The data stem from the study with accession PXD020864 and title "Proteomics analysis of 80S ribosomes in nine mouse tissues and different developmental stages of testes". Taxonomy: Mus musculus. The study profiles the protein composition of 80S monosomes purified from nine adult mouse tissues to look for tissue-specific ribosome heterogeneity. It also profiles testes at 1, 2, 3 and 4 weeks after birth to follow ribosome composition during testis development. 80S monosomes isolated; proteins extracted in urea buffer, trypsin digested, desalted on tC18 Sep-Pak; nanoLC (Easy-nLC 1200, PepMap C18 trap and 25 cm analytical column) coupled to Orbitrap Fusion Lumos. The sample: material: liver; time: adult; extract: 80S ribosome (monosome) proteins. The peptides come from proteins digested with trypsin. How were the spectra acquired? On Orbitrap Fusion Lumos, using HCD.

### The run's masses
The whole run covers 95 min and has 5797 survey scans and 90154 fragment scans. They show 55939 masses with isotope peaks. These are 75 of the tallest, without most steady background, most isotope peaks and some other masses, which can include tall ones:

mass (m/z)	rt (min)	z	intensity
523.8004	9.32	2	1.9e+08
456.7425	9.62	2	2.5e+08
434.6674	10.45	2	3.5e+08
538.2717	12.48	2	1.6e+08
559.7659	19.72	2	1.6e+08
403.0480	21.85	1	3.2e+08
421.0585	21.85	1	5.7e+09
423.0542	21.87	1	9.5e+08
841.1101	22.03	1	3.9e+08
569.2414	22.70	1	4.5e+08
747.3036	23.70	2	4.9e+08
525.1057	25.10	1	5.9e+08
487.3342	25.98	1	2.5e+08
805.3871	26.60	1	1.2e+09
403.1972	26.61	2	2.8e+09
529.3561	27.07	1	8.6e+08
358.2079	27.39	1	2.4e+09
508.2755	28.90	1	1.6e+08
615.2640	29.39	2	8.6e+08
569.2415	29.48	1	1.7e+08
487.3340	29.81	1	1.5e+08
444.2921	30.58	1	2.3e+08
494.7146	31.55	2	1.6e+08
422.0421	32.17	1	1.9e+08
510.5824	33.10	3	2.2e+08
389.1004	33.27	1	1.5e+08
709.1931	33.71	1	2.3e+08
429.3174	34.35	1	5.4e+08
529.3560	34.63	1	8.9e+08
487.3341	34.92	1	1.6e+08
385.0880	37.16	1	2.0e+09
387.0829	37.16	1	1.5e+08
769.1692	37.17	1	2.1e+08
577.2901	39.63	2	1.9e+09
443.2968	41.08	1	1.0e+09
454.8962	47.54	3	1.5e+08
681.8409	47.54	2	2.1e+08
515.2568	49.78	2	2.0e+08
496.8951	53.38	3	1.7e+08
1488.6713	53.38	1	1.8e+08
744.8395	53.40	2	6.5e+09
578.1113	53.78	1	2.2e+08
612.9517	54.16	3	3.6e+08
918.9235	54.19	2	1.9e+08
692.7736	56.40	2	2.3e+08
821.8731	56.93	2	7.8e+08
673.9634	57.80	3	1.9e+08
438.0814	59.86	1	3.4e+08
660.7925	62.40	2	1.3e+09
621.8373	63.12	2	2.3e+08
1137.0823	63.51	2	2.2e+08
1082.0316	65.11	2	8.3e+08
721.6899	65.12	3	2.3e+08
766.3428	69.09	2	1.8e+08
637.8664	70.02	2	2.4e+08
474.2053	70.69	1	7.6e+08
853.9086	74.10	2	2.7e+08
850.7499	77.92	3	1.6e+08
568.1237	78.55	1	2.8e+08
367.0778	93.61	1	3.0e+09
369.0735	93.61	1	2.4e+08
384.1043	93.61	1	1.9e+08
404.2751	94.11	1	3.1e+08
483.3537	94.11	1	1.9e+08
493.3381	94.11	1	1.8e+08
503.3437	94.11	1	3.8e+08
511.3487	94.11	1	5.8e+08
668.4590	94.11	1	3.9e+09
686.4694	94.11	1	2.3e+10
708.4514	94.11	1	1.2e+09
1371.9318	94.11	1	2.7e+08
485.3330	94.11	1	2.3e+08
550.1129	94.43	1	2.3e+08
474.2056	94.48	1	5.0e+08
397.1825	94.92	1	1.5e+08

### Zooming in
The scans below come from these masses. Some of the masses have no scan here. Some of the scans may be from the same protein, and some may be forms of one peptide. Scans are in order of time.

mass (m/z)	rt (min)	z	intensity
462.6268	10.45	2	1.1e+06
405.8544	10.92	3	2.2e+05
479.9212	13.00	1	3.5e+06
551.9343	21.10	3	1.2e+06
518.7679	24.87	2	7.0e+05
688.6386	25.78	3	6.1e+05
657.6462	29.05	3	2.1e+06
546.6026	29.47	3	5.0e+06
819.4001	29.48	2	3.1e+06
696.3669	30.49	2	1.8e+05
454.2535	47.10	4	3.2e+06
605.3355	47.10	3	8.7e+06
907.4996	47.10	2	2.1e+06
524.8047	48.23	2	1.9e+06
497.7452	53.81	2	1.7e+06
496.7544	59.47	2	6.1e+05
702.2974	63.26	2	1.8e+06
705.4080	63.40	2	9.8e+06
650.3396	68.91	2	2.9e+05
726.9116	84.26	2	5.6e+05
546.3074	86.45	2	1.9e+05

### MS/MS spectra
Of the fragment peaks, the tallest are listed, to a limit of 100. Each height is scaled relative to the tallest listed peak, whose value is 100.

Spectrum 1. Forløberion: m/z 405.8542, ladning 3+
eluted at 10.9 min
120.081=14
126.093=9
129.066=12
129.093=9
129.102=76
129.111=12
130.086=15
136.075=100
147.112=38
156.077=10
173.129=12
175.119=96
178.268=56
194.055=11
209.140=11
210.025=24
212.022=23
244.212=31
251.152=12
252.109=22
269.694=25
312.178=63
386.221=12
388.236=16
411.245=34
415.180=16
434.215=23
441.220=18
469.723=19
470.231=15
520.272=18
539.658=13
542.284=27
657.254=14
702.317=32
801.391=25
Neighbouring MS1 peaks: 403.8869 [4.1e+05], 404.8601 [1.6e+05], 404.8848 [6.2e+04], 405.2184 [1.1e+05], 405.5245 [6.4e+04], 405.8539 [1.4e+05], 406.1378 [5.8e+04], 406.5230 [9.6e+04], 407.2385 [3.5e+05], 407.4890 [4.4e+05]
What each peak is: y1 175.119; y2 312.178; y3 411.245; y4 542.284; y5 702.317; y6 801.391; y7^2 469.723; b3 415.180; b5-NH3 657.254; int(NH) 252.109; Imm-Y 136.075
First choice: YNHVC(+57.02)MVHR (0.99)

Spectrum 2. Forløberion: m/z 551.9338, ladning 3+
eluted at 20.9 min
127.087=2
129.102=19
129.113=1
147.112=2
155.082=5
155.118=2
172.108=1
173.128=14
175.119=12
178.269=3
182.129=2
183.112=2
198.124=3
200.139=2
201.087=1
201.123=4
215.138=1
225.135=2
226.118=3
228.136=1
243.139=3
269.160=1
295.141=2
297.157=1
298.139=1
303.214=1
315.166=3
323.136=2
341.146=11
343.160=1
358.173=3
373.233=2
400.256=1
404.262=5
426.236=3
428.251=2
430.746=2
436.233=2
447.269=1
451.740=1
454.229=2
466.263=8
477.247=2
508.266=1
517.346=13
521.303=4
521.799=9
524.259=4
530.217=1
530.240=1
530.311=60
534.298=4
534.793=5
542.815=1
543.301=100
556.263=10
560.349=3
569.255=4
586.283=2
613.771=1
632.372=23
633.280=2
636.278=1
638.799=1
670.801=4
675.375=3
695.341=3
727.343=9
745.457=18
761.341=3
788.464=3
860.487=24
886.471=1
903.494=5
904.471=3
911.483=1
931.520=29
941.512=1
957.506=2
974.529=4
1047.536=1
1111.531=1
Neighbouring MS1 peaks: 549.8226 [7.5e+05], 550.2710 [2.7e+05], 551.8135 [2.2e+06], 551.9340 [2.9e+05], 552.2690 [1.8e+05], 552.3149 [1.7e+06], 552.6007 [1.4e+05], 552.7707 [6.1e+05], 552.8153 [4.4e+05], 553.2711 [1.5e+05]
What each peak is: y1 175.119; y5 636.278; y9 1111.531; y9^2 556.263; y10^2 613.771; y11^2 670.801; y12^2 727.343; b2 201.123; b4 428.251; y11-CH4SO^2 638.799; y12-CH4SO^2 695.341; b2-H2O 183.112; a2 173.128; a4 400.256; Imm-R 129.113
First choice: TVINDPSYKENAM(+15.99)R (0.90)

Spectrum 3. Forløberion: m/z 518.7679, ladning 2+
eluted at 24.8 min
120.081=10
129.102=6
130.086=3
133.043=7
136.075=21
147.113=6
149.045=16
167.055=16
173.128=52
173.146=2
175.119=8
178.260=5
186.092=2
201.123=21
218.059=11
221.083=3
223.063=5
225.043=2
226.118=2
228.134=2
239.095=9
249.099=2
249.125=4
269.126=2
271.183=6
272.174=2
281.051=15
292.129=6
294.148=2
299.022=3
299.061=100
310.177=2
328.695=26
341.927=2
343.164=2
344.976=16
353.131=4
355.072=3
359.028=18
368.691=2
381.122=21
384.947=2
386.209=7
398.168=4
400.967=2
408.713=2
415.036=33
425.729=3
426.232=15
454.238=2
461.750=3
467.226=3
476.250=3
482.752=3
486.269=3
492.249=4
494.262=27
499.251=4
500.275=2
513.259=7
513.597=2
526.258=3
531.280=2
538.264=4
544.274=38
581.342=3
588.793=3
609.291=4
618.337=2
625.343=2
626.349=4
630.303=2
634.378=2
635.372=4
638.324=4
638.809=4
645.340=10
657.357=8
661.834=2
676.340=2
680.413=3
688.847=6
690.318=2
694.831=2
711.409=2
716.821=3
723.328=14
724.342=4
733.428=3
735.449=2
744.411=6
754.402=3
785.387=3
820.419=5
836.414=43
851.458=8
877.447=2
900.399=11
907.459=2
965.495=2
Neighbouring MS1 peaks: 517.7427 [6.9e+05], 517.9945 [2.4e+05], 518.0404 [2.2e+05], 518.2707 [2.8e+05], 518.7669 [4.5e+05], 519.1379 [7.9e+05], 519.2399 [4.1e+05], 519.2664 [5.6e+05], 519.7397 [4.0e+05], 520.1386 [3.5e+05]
What each peak is: y1 147.113; y2 310.177; y4 494.262; y5 609.291; y6 723.328; y7 836.414; b2 201.123; y1-H2O 129.102; y1-NH3 130.086; y4-H2O 476.250; b5-NH3 526.258; a2 173.128; int(IND) 343.164; Imm-Y 136.075
First choice: TVINDPSYK (0.99)
Further peaks fit a co-eluting peptide: C(+57.02)GYLPGNEK/2 at m/z 519.24, with b2 218.059; b3 381.122; y5 544.274; y6 657.357; y7 820.419

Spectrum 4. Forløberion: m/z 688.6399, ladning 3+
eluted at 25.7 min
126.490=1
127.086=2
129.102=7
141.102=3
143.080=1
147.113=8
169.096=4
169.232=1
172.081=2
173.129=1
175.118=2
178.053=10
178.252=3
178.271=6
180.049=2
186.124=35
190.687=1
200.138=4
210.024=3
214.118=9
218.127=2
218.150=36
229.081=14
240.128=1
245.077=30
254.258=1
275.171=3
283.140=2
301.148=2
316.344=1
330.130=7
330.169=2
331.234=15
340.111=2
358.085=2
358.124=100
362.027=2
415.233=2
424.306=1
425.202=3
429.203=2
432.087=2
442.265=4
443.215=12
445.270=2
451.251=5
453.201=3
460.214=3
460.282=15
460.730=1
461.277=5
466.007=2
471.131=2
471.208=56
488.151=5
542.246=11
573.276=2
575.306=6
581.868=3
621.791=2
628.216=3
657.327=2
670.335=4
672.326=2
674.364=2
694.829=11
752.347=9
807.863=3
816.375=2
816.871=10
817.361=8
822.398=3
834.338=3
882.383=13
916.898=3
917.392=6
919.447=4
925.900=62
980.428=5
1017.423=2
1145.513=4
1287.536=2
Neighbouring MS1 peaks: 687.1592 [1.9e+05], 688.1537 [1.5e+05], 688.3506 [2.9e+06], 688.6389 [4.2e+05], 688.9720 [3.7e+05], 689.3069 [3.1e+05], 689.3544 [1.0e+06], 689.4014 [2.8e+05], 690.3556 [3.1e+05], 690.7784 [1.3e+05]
What each peak is: y1 175.118; y6 674.364; y8^2 451.251; y10^2 573.276; y12^2 694.829; y13^2 752.347; y14^2 816.871; y15^2 882.383; y16^2 925.900; b2 214.118; b3 301.148; y6-NH3 657.327; y14-H2O^2 807.863; y16-H2O^2 916.898; y16-NH3^2 917.392; b3-H2O 283.140; a2 186.124
First choice: NVSMEDNEEDRAQTGVNR (0.99)

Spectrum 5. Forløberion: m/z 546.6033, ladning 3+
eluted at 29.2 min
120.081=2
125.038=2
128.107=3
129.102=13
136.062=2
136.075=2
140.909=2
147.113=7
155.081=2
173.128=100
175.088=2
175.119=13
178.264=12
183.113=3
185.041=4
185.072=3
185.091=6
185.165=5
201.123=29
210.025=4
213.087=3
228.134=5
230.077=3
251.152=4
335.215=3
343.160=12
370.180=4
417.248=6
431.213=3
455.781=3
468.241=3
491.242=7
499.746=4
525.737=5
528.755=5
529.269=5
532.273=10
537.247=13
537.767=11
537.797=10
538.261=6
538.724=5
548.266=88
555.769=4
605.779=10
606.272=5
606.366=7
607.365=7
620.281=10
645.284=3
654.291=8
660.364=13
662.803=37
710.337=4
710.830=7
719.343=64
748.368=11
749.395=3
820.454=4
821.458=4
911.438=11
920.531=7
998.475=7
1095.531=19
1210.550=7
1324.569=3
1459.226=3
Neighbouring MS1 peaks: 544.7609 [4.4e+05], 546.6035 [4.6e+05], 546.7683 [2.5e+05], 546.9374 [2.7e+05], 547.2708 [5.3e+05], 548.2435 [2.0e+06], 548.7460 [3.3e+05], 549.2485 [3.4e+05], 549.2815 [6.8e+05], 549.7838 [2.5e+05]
Against scan 2, this peptide measures about 15.99 Da lighter. The peaks in common include that scan's b2 and y1. Shifted by that mass, divided by the ion's charge: scan 2's y5 to 620.281, y9 to 1095.531, y9^2 to 548.266, y10^2 to 605.779, y11^2 to 662.803.
What each peak is: y1 175.119; y4 491.242; y5 620.281; y6 748.368; y7 911.438; y8 998.475; y8^2 499.746; y9 1095.531; y9^2 548.266; y10 1210.550; y10^2 605.779; y11^2 662.803; y12^2 719.343; b2 201.123; y11-NH3^2 654.291; y12-NH3^2 710.830; b2-H2O 183.113; b7-NH3 710.337; a2 173.128; int(PS) 185.091; int(DP) 213.087; int(IN) 228.134; int(ND) 230.077; int(IND) 343.160; Imm-Y 136.075
First choice: TVINDPSYKENAMR (0.99)

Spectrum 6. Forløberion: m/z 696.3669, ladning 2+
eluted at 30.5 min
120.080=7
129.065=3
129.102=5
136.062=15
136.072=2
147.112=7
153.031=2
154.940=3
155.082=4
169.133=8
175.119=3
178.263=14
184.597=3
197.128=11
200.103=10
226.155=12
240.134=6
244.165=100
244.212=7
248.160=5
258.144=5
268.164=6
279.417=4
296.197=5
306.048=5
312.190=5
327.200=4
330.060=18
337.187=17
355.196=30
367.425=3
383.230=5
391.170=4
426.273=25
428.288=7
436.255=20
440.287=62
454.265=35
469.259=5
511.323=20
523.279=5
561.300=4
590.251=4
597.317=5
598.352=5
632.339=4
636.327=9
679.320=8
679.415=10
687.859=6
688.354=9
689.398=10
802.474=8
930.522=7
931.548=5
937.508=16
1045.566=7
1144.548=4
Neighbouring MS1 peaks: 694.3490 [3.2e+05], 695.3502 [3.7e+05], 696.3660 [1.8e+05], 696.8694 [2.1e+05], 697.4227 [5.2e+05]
What each peak is: y1 147.112; y2 248.160; y5 561.300; y6 689.398; y7 802.474; y8 930.522; y9 1045.566; y9^2 523.279; y11^2 632.339; b2 129.065; b3 200.103; b6 590.251; y1-H2O 129.102; precursor-NH3^2 687.859; Imm-F 120.080
First choice: AGAFDQLKQNATK (0.90)

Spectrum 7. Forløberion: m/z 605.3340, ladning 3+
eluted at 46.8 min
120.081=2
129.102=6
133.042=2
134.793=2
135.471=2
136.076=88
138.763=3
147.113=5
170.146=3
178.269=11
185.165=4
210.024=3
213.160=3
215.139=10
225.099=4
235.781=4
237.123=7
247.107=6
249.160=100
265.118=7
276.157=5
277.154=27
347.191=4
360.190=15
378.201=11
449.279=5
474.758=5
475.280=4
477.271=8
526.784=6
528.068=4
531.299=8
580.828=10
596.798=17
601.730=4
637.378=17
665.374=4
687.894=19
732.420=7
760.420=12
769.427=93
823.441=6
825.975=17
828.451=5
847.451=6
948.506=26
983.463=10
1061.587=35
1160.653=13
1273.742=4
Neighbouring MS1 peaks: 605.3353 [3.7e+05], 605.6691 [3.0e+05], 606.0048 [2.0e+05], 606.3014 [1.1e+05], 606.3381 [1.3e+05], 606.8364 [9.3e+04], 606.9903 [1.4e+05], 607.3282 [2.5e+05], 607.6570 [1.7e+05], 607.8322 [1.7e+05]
What each peak is: y1 147.113; y2 276.157; y3 347.191; y4 475.280; y6 732.420; y7 847.451; y8 948.506; y8^2 474.758; y9 1061.587; y9^2 531.299; y10 1160.653; y10^2 580.828; y11 1273.742; y11^2 637.378; y12^2 687.894; y13^2 769.427; y14^2 825.975; b2 277.154; y1-H2O 129.102; y13-H2O^2 760.420; a2 249.160; int(LV-CO) 185.165; int(LV) 213.160; int(TL) 215.139; int(YT-CO) 237.123; int(YT-H2O) 247.107; int(YT) 265.118; int(LYT-H2O) 360.190; int(LYT) 378.201; int(YTLV) 477.271; Imm-Y 136.076
First choice: YLYTLVITDKEKAEK (0.99)

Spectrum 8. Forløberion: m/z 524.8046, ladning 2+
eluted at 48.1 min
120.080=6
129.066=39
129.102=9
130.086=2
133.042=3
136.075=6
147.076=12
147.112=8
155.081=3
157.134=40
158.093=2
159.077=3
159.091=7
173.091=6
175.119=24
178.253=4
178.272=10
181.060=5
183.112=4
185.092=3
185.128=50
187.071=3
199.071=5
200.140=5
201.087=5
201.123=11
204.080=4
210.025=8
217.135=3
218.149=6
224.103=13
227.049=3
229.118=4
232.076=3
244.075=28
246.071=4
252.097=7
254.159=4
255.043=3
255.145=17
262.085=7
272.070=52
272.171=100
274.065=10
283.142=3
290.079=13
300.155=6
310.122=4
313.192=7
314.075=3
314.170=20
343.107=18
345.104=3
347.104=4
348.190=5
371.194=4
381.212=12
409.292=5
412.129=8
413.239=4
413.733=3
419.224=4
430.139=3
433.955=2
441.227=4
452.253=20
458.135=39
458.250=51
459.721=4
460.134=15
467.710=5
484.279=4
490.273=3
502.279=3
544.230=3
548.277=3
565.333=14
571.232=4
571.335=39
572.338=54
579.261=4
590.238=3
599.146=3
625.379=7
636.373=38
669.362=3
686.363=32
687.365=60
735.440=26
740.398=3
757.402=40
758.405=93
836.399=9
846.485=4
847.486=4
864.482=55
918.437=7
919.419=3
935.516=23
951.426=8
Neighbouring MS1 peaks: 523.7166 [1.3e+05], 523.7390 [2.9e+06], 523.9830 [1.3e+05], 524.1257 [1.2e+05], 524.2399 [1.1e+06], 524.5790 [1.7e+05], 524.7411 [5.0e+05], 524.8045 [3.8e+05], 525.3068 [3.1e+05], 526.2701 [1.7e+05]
What each peak is: y1 147.112; y2 218.149; y3 381.212; y4 452.253; y5 565.333; y6 636.373; y7 735.440; y8 864.482; y9 935.516; b2 185.128; b3 314.170; b4 413.239; b5 484.279; y1-H2O 129.102; y1-NH3 130.086; y2-H2O 200.140; y2-NH3 201.123; a2 157.134; int(AEV) 300.155; int(LAY) 348.190; int(AEVA) 371.194; Imm-Y 136.075
First choice: LAEVALAYAK (0.99)

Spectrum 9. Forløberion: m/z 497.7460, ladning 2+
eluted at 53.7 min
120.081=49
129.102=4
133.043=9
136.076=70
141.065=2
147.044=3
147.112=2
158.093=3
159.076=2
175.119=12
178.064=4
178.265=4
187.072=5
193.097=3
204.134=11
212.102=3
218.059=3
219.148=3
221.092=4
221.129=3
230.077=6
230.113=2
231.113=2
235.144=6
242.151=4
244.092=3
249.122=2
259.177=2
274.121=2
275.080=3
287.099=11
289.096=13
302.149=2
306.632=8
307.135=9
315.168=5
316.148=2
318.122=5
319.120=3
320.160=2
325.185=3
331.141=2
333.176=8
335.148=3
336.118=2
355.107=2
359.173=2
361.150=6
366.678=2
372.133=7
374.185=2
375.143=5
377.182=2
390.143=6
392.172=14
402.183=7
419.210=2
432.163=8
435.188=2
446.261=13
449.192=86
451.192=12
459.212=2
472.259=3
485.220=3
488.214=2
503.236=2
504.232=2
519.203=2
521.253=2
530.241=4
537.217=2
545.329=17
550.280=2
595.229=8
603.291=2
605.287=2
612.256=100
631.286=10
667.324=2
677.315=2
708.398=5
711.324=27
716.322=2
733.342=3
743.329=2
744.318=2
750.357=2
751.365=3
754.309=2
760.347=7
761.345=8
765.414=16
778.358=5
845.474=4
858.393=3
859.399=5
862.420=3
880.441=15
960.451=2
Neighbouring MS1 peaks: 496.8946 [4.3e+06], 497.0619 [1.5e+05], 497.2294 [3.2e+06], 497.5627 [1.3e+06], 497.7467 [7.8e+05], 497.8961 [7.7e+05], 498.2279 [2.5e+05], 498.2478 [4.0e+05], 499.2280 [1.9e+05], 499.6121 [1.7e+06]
What each peak is: y1 147.112; y2 204.134; y3 333.176; y4 446.261; y5 545.329; y6 708.398; y7 765.414; y8 880.441; b2 230.077; b3 287.099; y1-H2O 129.102; y3-H2O 315.168; y3-NH3 316.148; int(GYV) 320.160; int(DGY) 336.118; int(DGYV) 435.188; Imm-Y 136.076
First choice: (+43.01)-ADGYVLEGK (0.85)

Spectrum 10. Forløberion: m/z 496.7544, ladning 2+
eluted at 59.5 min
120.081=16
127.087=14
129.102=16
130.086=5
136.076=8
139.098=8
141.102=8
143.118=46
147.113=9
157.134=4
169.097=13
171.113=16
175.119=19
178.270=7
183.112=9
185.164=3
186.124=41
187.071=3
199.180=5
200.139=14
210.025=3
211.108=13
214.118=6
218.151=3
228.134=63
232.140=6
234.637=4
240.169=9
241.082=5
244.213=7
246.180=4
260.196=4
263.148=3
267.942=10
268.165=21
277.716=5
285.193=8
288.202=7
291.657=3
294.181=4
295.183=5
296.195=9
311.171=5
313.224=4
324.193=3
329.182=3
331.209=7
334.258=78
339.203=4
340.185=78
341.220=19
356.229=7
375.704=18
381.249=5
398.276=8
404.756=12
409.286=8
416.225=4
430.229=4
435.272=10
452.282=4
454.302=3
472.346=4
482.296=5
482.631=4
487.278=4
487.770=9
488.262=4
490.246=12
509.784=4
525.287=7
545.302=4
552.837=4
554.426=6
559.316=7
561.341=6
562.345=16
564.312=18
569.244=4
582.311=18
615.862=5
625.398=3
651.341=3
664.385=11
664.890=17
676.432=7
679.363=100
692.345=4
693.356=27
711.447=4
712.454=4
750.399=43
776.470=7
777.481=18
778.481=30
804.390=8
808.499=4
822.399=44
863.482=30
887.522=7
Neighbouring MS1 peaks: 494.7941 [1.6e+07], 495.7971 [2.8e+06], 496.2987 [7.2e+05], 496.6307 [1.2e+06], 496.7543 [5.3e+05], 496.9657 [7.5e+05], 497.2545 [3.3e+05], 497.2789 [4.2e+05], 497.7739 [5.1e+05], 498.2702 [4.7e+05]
What each peak is: y1 175.119; y2 288.202; y3 435.272; y4 564.312; y5 693.356; y6 822.399; b2 171.113; y6-H2O 804.390; a2 143.118; Imm-F 120.081
First choice: GLEEEFLR (0.99)

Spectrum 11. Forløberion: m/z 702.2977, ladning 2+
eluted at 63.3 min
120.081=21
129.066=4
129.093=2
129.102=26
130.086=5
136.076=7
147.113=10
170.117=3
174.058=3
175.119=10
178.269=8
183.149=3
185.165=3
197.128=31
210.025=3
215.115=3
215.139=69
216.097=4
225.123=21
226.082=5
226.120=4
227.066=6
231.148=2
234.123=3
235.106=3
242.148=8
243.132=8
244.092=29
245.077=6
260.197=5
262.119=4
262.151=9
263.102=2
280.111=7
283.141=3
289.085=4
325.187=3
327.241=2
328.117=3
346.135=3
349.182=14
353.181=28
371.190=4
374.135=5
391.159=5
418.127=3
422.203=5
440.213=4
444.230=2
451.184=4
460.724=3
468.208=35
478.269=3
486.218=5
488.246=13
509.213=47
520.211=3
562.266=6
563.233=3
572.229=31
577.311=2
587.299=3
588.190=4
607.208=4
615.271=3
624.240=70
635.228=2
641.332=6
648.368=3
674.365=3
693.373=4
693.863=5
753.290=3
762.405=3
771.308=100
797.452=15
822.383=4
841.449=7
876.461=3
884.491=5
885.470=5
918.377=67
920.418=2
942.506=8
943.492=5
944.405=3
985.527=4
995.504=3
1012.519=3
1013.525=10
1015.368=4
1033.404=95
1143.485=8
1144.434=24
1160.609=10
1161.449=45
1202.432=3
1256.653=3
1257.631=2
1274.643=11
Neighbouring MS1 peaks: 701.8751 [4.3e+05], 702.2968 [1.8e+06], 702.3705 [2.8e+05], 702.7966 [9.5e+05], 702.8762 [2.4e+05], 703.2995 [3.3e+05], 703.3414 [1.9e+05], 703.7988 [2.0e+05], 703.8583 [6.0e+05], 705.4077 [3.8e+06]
What each peak is: y1 175.119; y2 262.151; y3 349.182; y4 509.213; y5 624.240; y6 771.308; y7 918.377; y8 1033.404; b2 243.132; b3 371.190; b4 486.218; y5-NH3 607.208; y6-H2O 753.290; y9-NH3 1144.434; y9-H2O^2 572.229; b2-H2O 225.123; b3-H2O 353.181; b4-H2O 468.208; b5-H2O 615.271; a2 215.139; int(QD-CO) 216.097; int(DF-CO) 235.106; int(IQ) 242.148; int(QD) 244.092; int(DF) 263.102; int(QDF) 391.159; Imm-F 120.081
First choice: EIQDFFDC(+57.02)SSR (0.99)
Further peaks fit a co-eluting peptide: KNFATSLYSMIK/2 at m/z 701.88, with y1 147.113; y2 260.197; y4 478.269; y5 641.332; y7 841.449; y11 1274.643

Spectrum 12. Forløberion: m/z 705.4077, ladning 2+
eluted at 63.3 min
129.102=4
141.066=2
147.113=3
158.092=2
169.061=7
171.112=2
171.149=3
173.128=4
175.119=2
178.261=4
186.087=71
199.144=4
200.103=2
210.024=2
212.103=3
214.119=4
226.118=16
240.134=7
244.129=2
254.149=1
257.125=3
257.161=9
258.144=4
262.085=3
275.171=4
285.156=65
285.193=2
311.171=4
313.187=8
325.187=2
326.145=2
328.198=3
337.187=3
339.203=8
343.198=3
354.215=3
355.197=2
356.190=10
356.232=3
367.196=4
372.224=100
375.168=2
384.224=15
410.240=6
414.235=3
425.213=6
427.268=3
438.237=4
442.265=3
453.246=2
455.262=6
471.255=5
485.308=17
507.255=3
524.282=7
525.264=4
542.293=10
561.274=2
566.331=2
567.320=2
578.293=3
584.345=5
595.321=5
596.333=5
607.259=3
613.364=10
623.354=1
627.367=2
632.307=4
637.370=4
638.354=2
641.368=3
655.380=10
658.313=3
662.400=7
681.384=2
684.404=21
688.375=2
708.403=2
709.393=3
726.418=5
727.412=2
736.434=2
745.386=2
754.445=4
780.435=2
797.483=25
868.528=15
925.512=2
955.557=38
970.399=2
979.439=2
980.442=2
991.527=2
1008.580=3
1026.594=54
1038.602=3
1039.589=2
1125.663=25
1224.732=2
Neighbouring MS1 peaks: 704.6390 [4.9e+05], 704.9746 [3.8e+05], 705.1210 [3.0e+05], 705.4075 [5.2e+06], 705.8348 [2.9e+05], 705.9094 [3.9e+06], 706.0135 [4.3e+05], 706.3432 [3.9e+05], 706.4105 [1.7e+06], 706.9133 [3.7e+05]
What each peak is: y1 147.113; y2 275.171; y3 372.224; y4 485.308; y5 613.364; y6 684.404; y7 797.483; y8 868.528; y9 955.557; y10 1026.594; y11 1125.663; y12 1224.732; b2 186.087; b3 285.156; b4 384.224; b5 455.262; b6 542.293; b8 726.418; b10 925.512; b11 1038.602; y1-H2O 129.102; y2-NH3 258.144; y3-H2O 354.215; y3-NH3 355.197; y10-H2O 1008.580; b2-NH3 169.061; b4-NH3 367.196; b5-NH3 438.237; b6-H2O 524.282; b6-NH3 525.264; b7-H2O 595.321; b8-H2O 708.403; b8-NH3 709.393; a2 158.092; a3 257.161; a4 356.232; a5 427.268; int(VA) 171.112; int(VV-CO) 171.149; int(VV) 199.144; int(AQ) 200.103; int(NV) 214.119; int(PQ) 226.118; int(NVV) 313.187; int(QIP) 339.203; int(ASAL) 343.198; int(AQIP) 410.240
First choice: ANVVASALAQIPQK (0.99)

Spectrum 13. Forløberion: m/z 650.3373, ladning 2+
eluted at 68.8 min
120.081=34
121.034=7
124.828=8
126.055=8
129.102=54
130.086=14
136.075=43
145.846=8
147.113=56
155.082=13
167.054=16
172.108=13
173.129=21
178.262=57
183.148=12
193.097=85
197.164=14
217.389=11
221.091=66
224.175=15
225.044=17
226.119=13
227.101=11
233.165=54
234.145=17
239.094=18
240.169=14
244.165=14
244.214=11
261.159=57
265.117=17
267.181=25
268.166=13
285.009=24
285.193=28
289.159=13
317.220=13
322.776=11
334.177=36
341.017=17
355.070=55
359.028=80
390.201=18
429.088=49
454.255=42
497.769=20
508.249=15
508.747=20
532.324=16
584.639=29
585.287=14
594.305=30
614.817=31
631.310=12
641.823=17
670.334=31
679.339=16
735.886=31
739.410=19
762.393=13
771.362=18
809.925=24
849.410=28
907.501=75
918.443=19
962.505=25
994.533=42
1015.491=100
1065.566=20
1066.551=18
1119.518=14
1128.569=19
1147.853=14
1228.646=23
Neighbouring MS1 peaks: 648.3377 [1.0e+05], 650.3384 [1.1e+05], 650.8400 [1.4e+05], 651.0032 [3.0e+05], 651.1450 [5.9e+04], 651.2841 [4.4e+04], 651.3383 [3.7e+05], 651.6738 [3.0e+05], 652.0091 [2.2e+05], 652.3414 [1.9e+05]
What each peak is: y1 147.113; y2 234.145; y5 585.287; y6 771.362; y7 918.443; y8 1015.491; y8^2 508.249; y9 1128.569; b1 172.108; b2 285.193; b8 1066.551; y1-H2O 129.102; y1-NH3 130.086; b2-H2O 267.181; b2-NH3 268.166; precursor-NH3^2 641.823; Imm-F 120.081; Imm-Y 136.075
First choice: (+43.01)-KLPFWTSYSK (0.80); else K(+43.01)LPFWTSYSK (0.10)

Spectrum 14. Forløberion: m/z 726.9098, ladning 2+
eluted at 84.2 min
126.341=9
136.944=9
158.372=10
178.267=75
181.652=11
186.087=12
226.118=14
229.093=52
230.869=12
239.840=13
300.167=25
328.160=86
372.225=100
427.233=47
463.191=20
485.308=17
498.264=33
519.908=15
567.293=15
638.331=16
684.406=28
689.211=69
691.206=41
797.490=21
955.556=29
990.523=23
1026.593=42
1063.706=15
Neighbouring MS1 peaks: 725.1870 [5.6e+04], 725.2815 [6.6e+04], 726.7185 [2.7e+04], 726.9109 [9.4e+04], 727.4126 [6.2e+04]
Relative to scan 12, the neutral mass is about 43.00 Da heavier. Shared peaks include that scan's y3, y4, y6, y7, y9 and y10. Shifted by that mass: scan 12's b2 to 229.093, b3 to 328.160, b4 to 427.233, b5 to 498.264.
What each peak is: y3 372.225; y4 485.308; y6 684.406; y7 797.490; y9 955.556; y10 1026.593; b2 229.093; b3 328.160; b4 427.233; b5 498.264; b6-H2O 567.293; b7-H2O 638.331; a3 300.167; int(PQ) 226.118
First choice: (+43.01)-ANVVASALAQIPQK (0.90)

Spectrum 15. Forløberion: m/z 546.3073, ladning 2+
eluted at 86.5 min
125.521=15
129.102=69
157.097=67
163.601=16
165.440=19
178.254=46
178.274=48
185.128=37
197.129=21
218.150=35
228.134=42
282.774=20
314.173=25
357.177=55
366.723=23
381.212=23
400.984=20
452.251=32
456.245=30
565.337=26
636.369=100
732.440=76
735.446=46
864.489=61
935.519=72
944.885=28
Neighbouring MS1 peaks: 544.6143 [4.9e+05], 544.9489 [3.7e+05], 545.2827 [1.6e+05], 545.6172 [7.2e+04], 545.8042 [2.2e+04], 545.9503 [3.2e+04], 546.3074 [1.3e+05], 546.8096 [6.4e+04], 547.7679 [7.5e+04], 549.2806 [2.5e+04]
Compared with scan 8, this peptide measures about 43.01 Da heavier. Recurring here: that scan's y2, y3, y4, y5, y6, y7, y8 and y9. Moved by the same mass: scan 8's b2 to 228.134, b3 to 357.177, b4 to 456.245.
What each peak is: y2 218.150; y3 381.212; y4 452.251; y5 565.337; y6 636.369; y7 735.446; y8 864.489; y9 935.519; b1 157.097; b2 228.134; b3 357.177; b4 456.245; a1 129.102; int(AL) 185.128
First choice: (+43.01)-LAEVALAYAK (0.90)

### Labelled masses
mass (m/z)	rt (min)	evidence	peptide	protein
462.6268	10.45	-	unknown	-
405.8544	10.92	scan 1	YNHVC(+57.02)MVHR	Tdo2
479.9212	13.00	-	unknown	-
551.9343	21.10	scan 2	TVINDPSYKENAM(+15.99)R	Ugt2b1
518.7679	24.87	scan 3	TVINDPSYK	Ugt2b1
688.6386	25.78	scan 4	NVSMEDNEEDRAQTGVNR	Tdo2
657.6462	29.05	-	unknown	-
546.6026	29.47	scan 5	TVINDPSYKENAMR	Ugt2b1
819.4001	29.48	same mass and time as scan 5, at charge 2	TVINDPSYKENAMR	Ugt2b1
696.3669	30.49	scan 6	AGAFDQLKQNATK	Srp54
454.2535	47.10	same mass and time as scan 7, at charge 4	YLYTLVITDKEKAEK	Rpl38
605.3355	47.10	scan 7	YLYTLVITDKEKAEK	Rpl38
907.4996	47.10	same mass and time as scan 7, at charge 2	YLYTLVITDKEKAEK	Rpl38
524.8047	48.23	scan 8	LAEVALAYAK	Alad
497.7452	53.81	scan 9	(+43.01)-ADGYVLEGK	Rps8
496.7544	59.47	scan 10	GLEEEFLR	Tdo2
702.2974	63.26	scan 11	EIQDFFDC(+57.02)SSR	Chchd1
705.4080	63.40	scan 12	ANVVASALAQIPQK	Ugt2b1
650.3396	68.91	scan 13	(+43.01)-KLPFWTSYSK (site uncertain)	Ugt2b1
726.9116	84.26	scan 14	(+43.01)-ANVVASALAQIPQK	Ugt2b1
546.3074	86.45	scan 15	(+43.01)-LAEVALAYAK	Alad

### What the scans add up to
- Scans 1, 4 and 10: 3 peptides of Tryptophan 2,3-dioxygenase (Tdo2, P48776). These scans cover residues 17-34, 233-240 and 326-334 of its 406 residues.
- Scans 2, 3, 5, 12, 13 and 14: 4 peptides of UDP-glucuronosyltransferase (Ugt2b1, Q8R084). These scans cover residues 103-112, 322-335 and 432-445 of its 529 residues.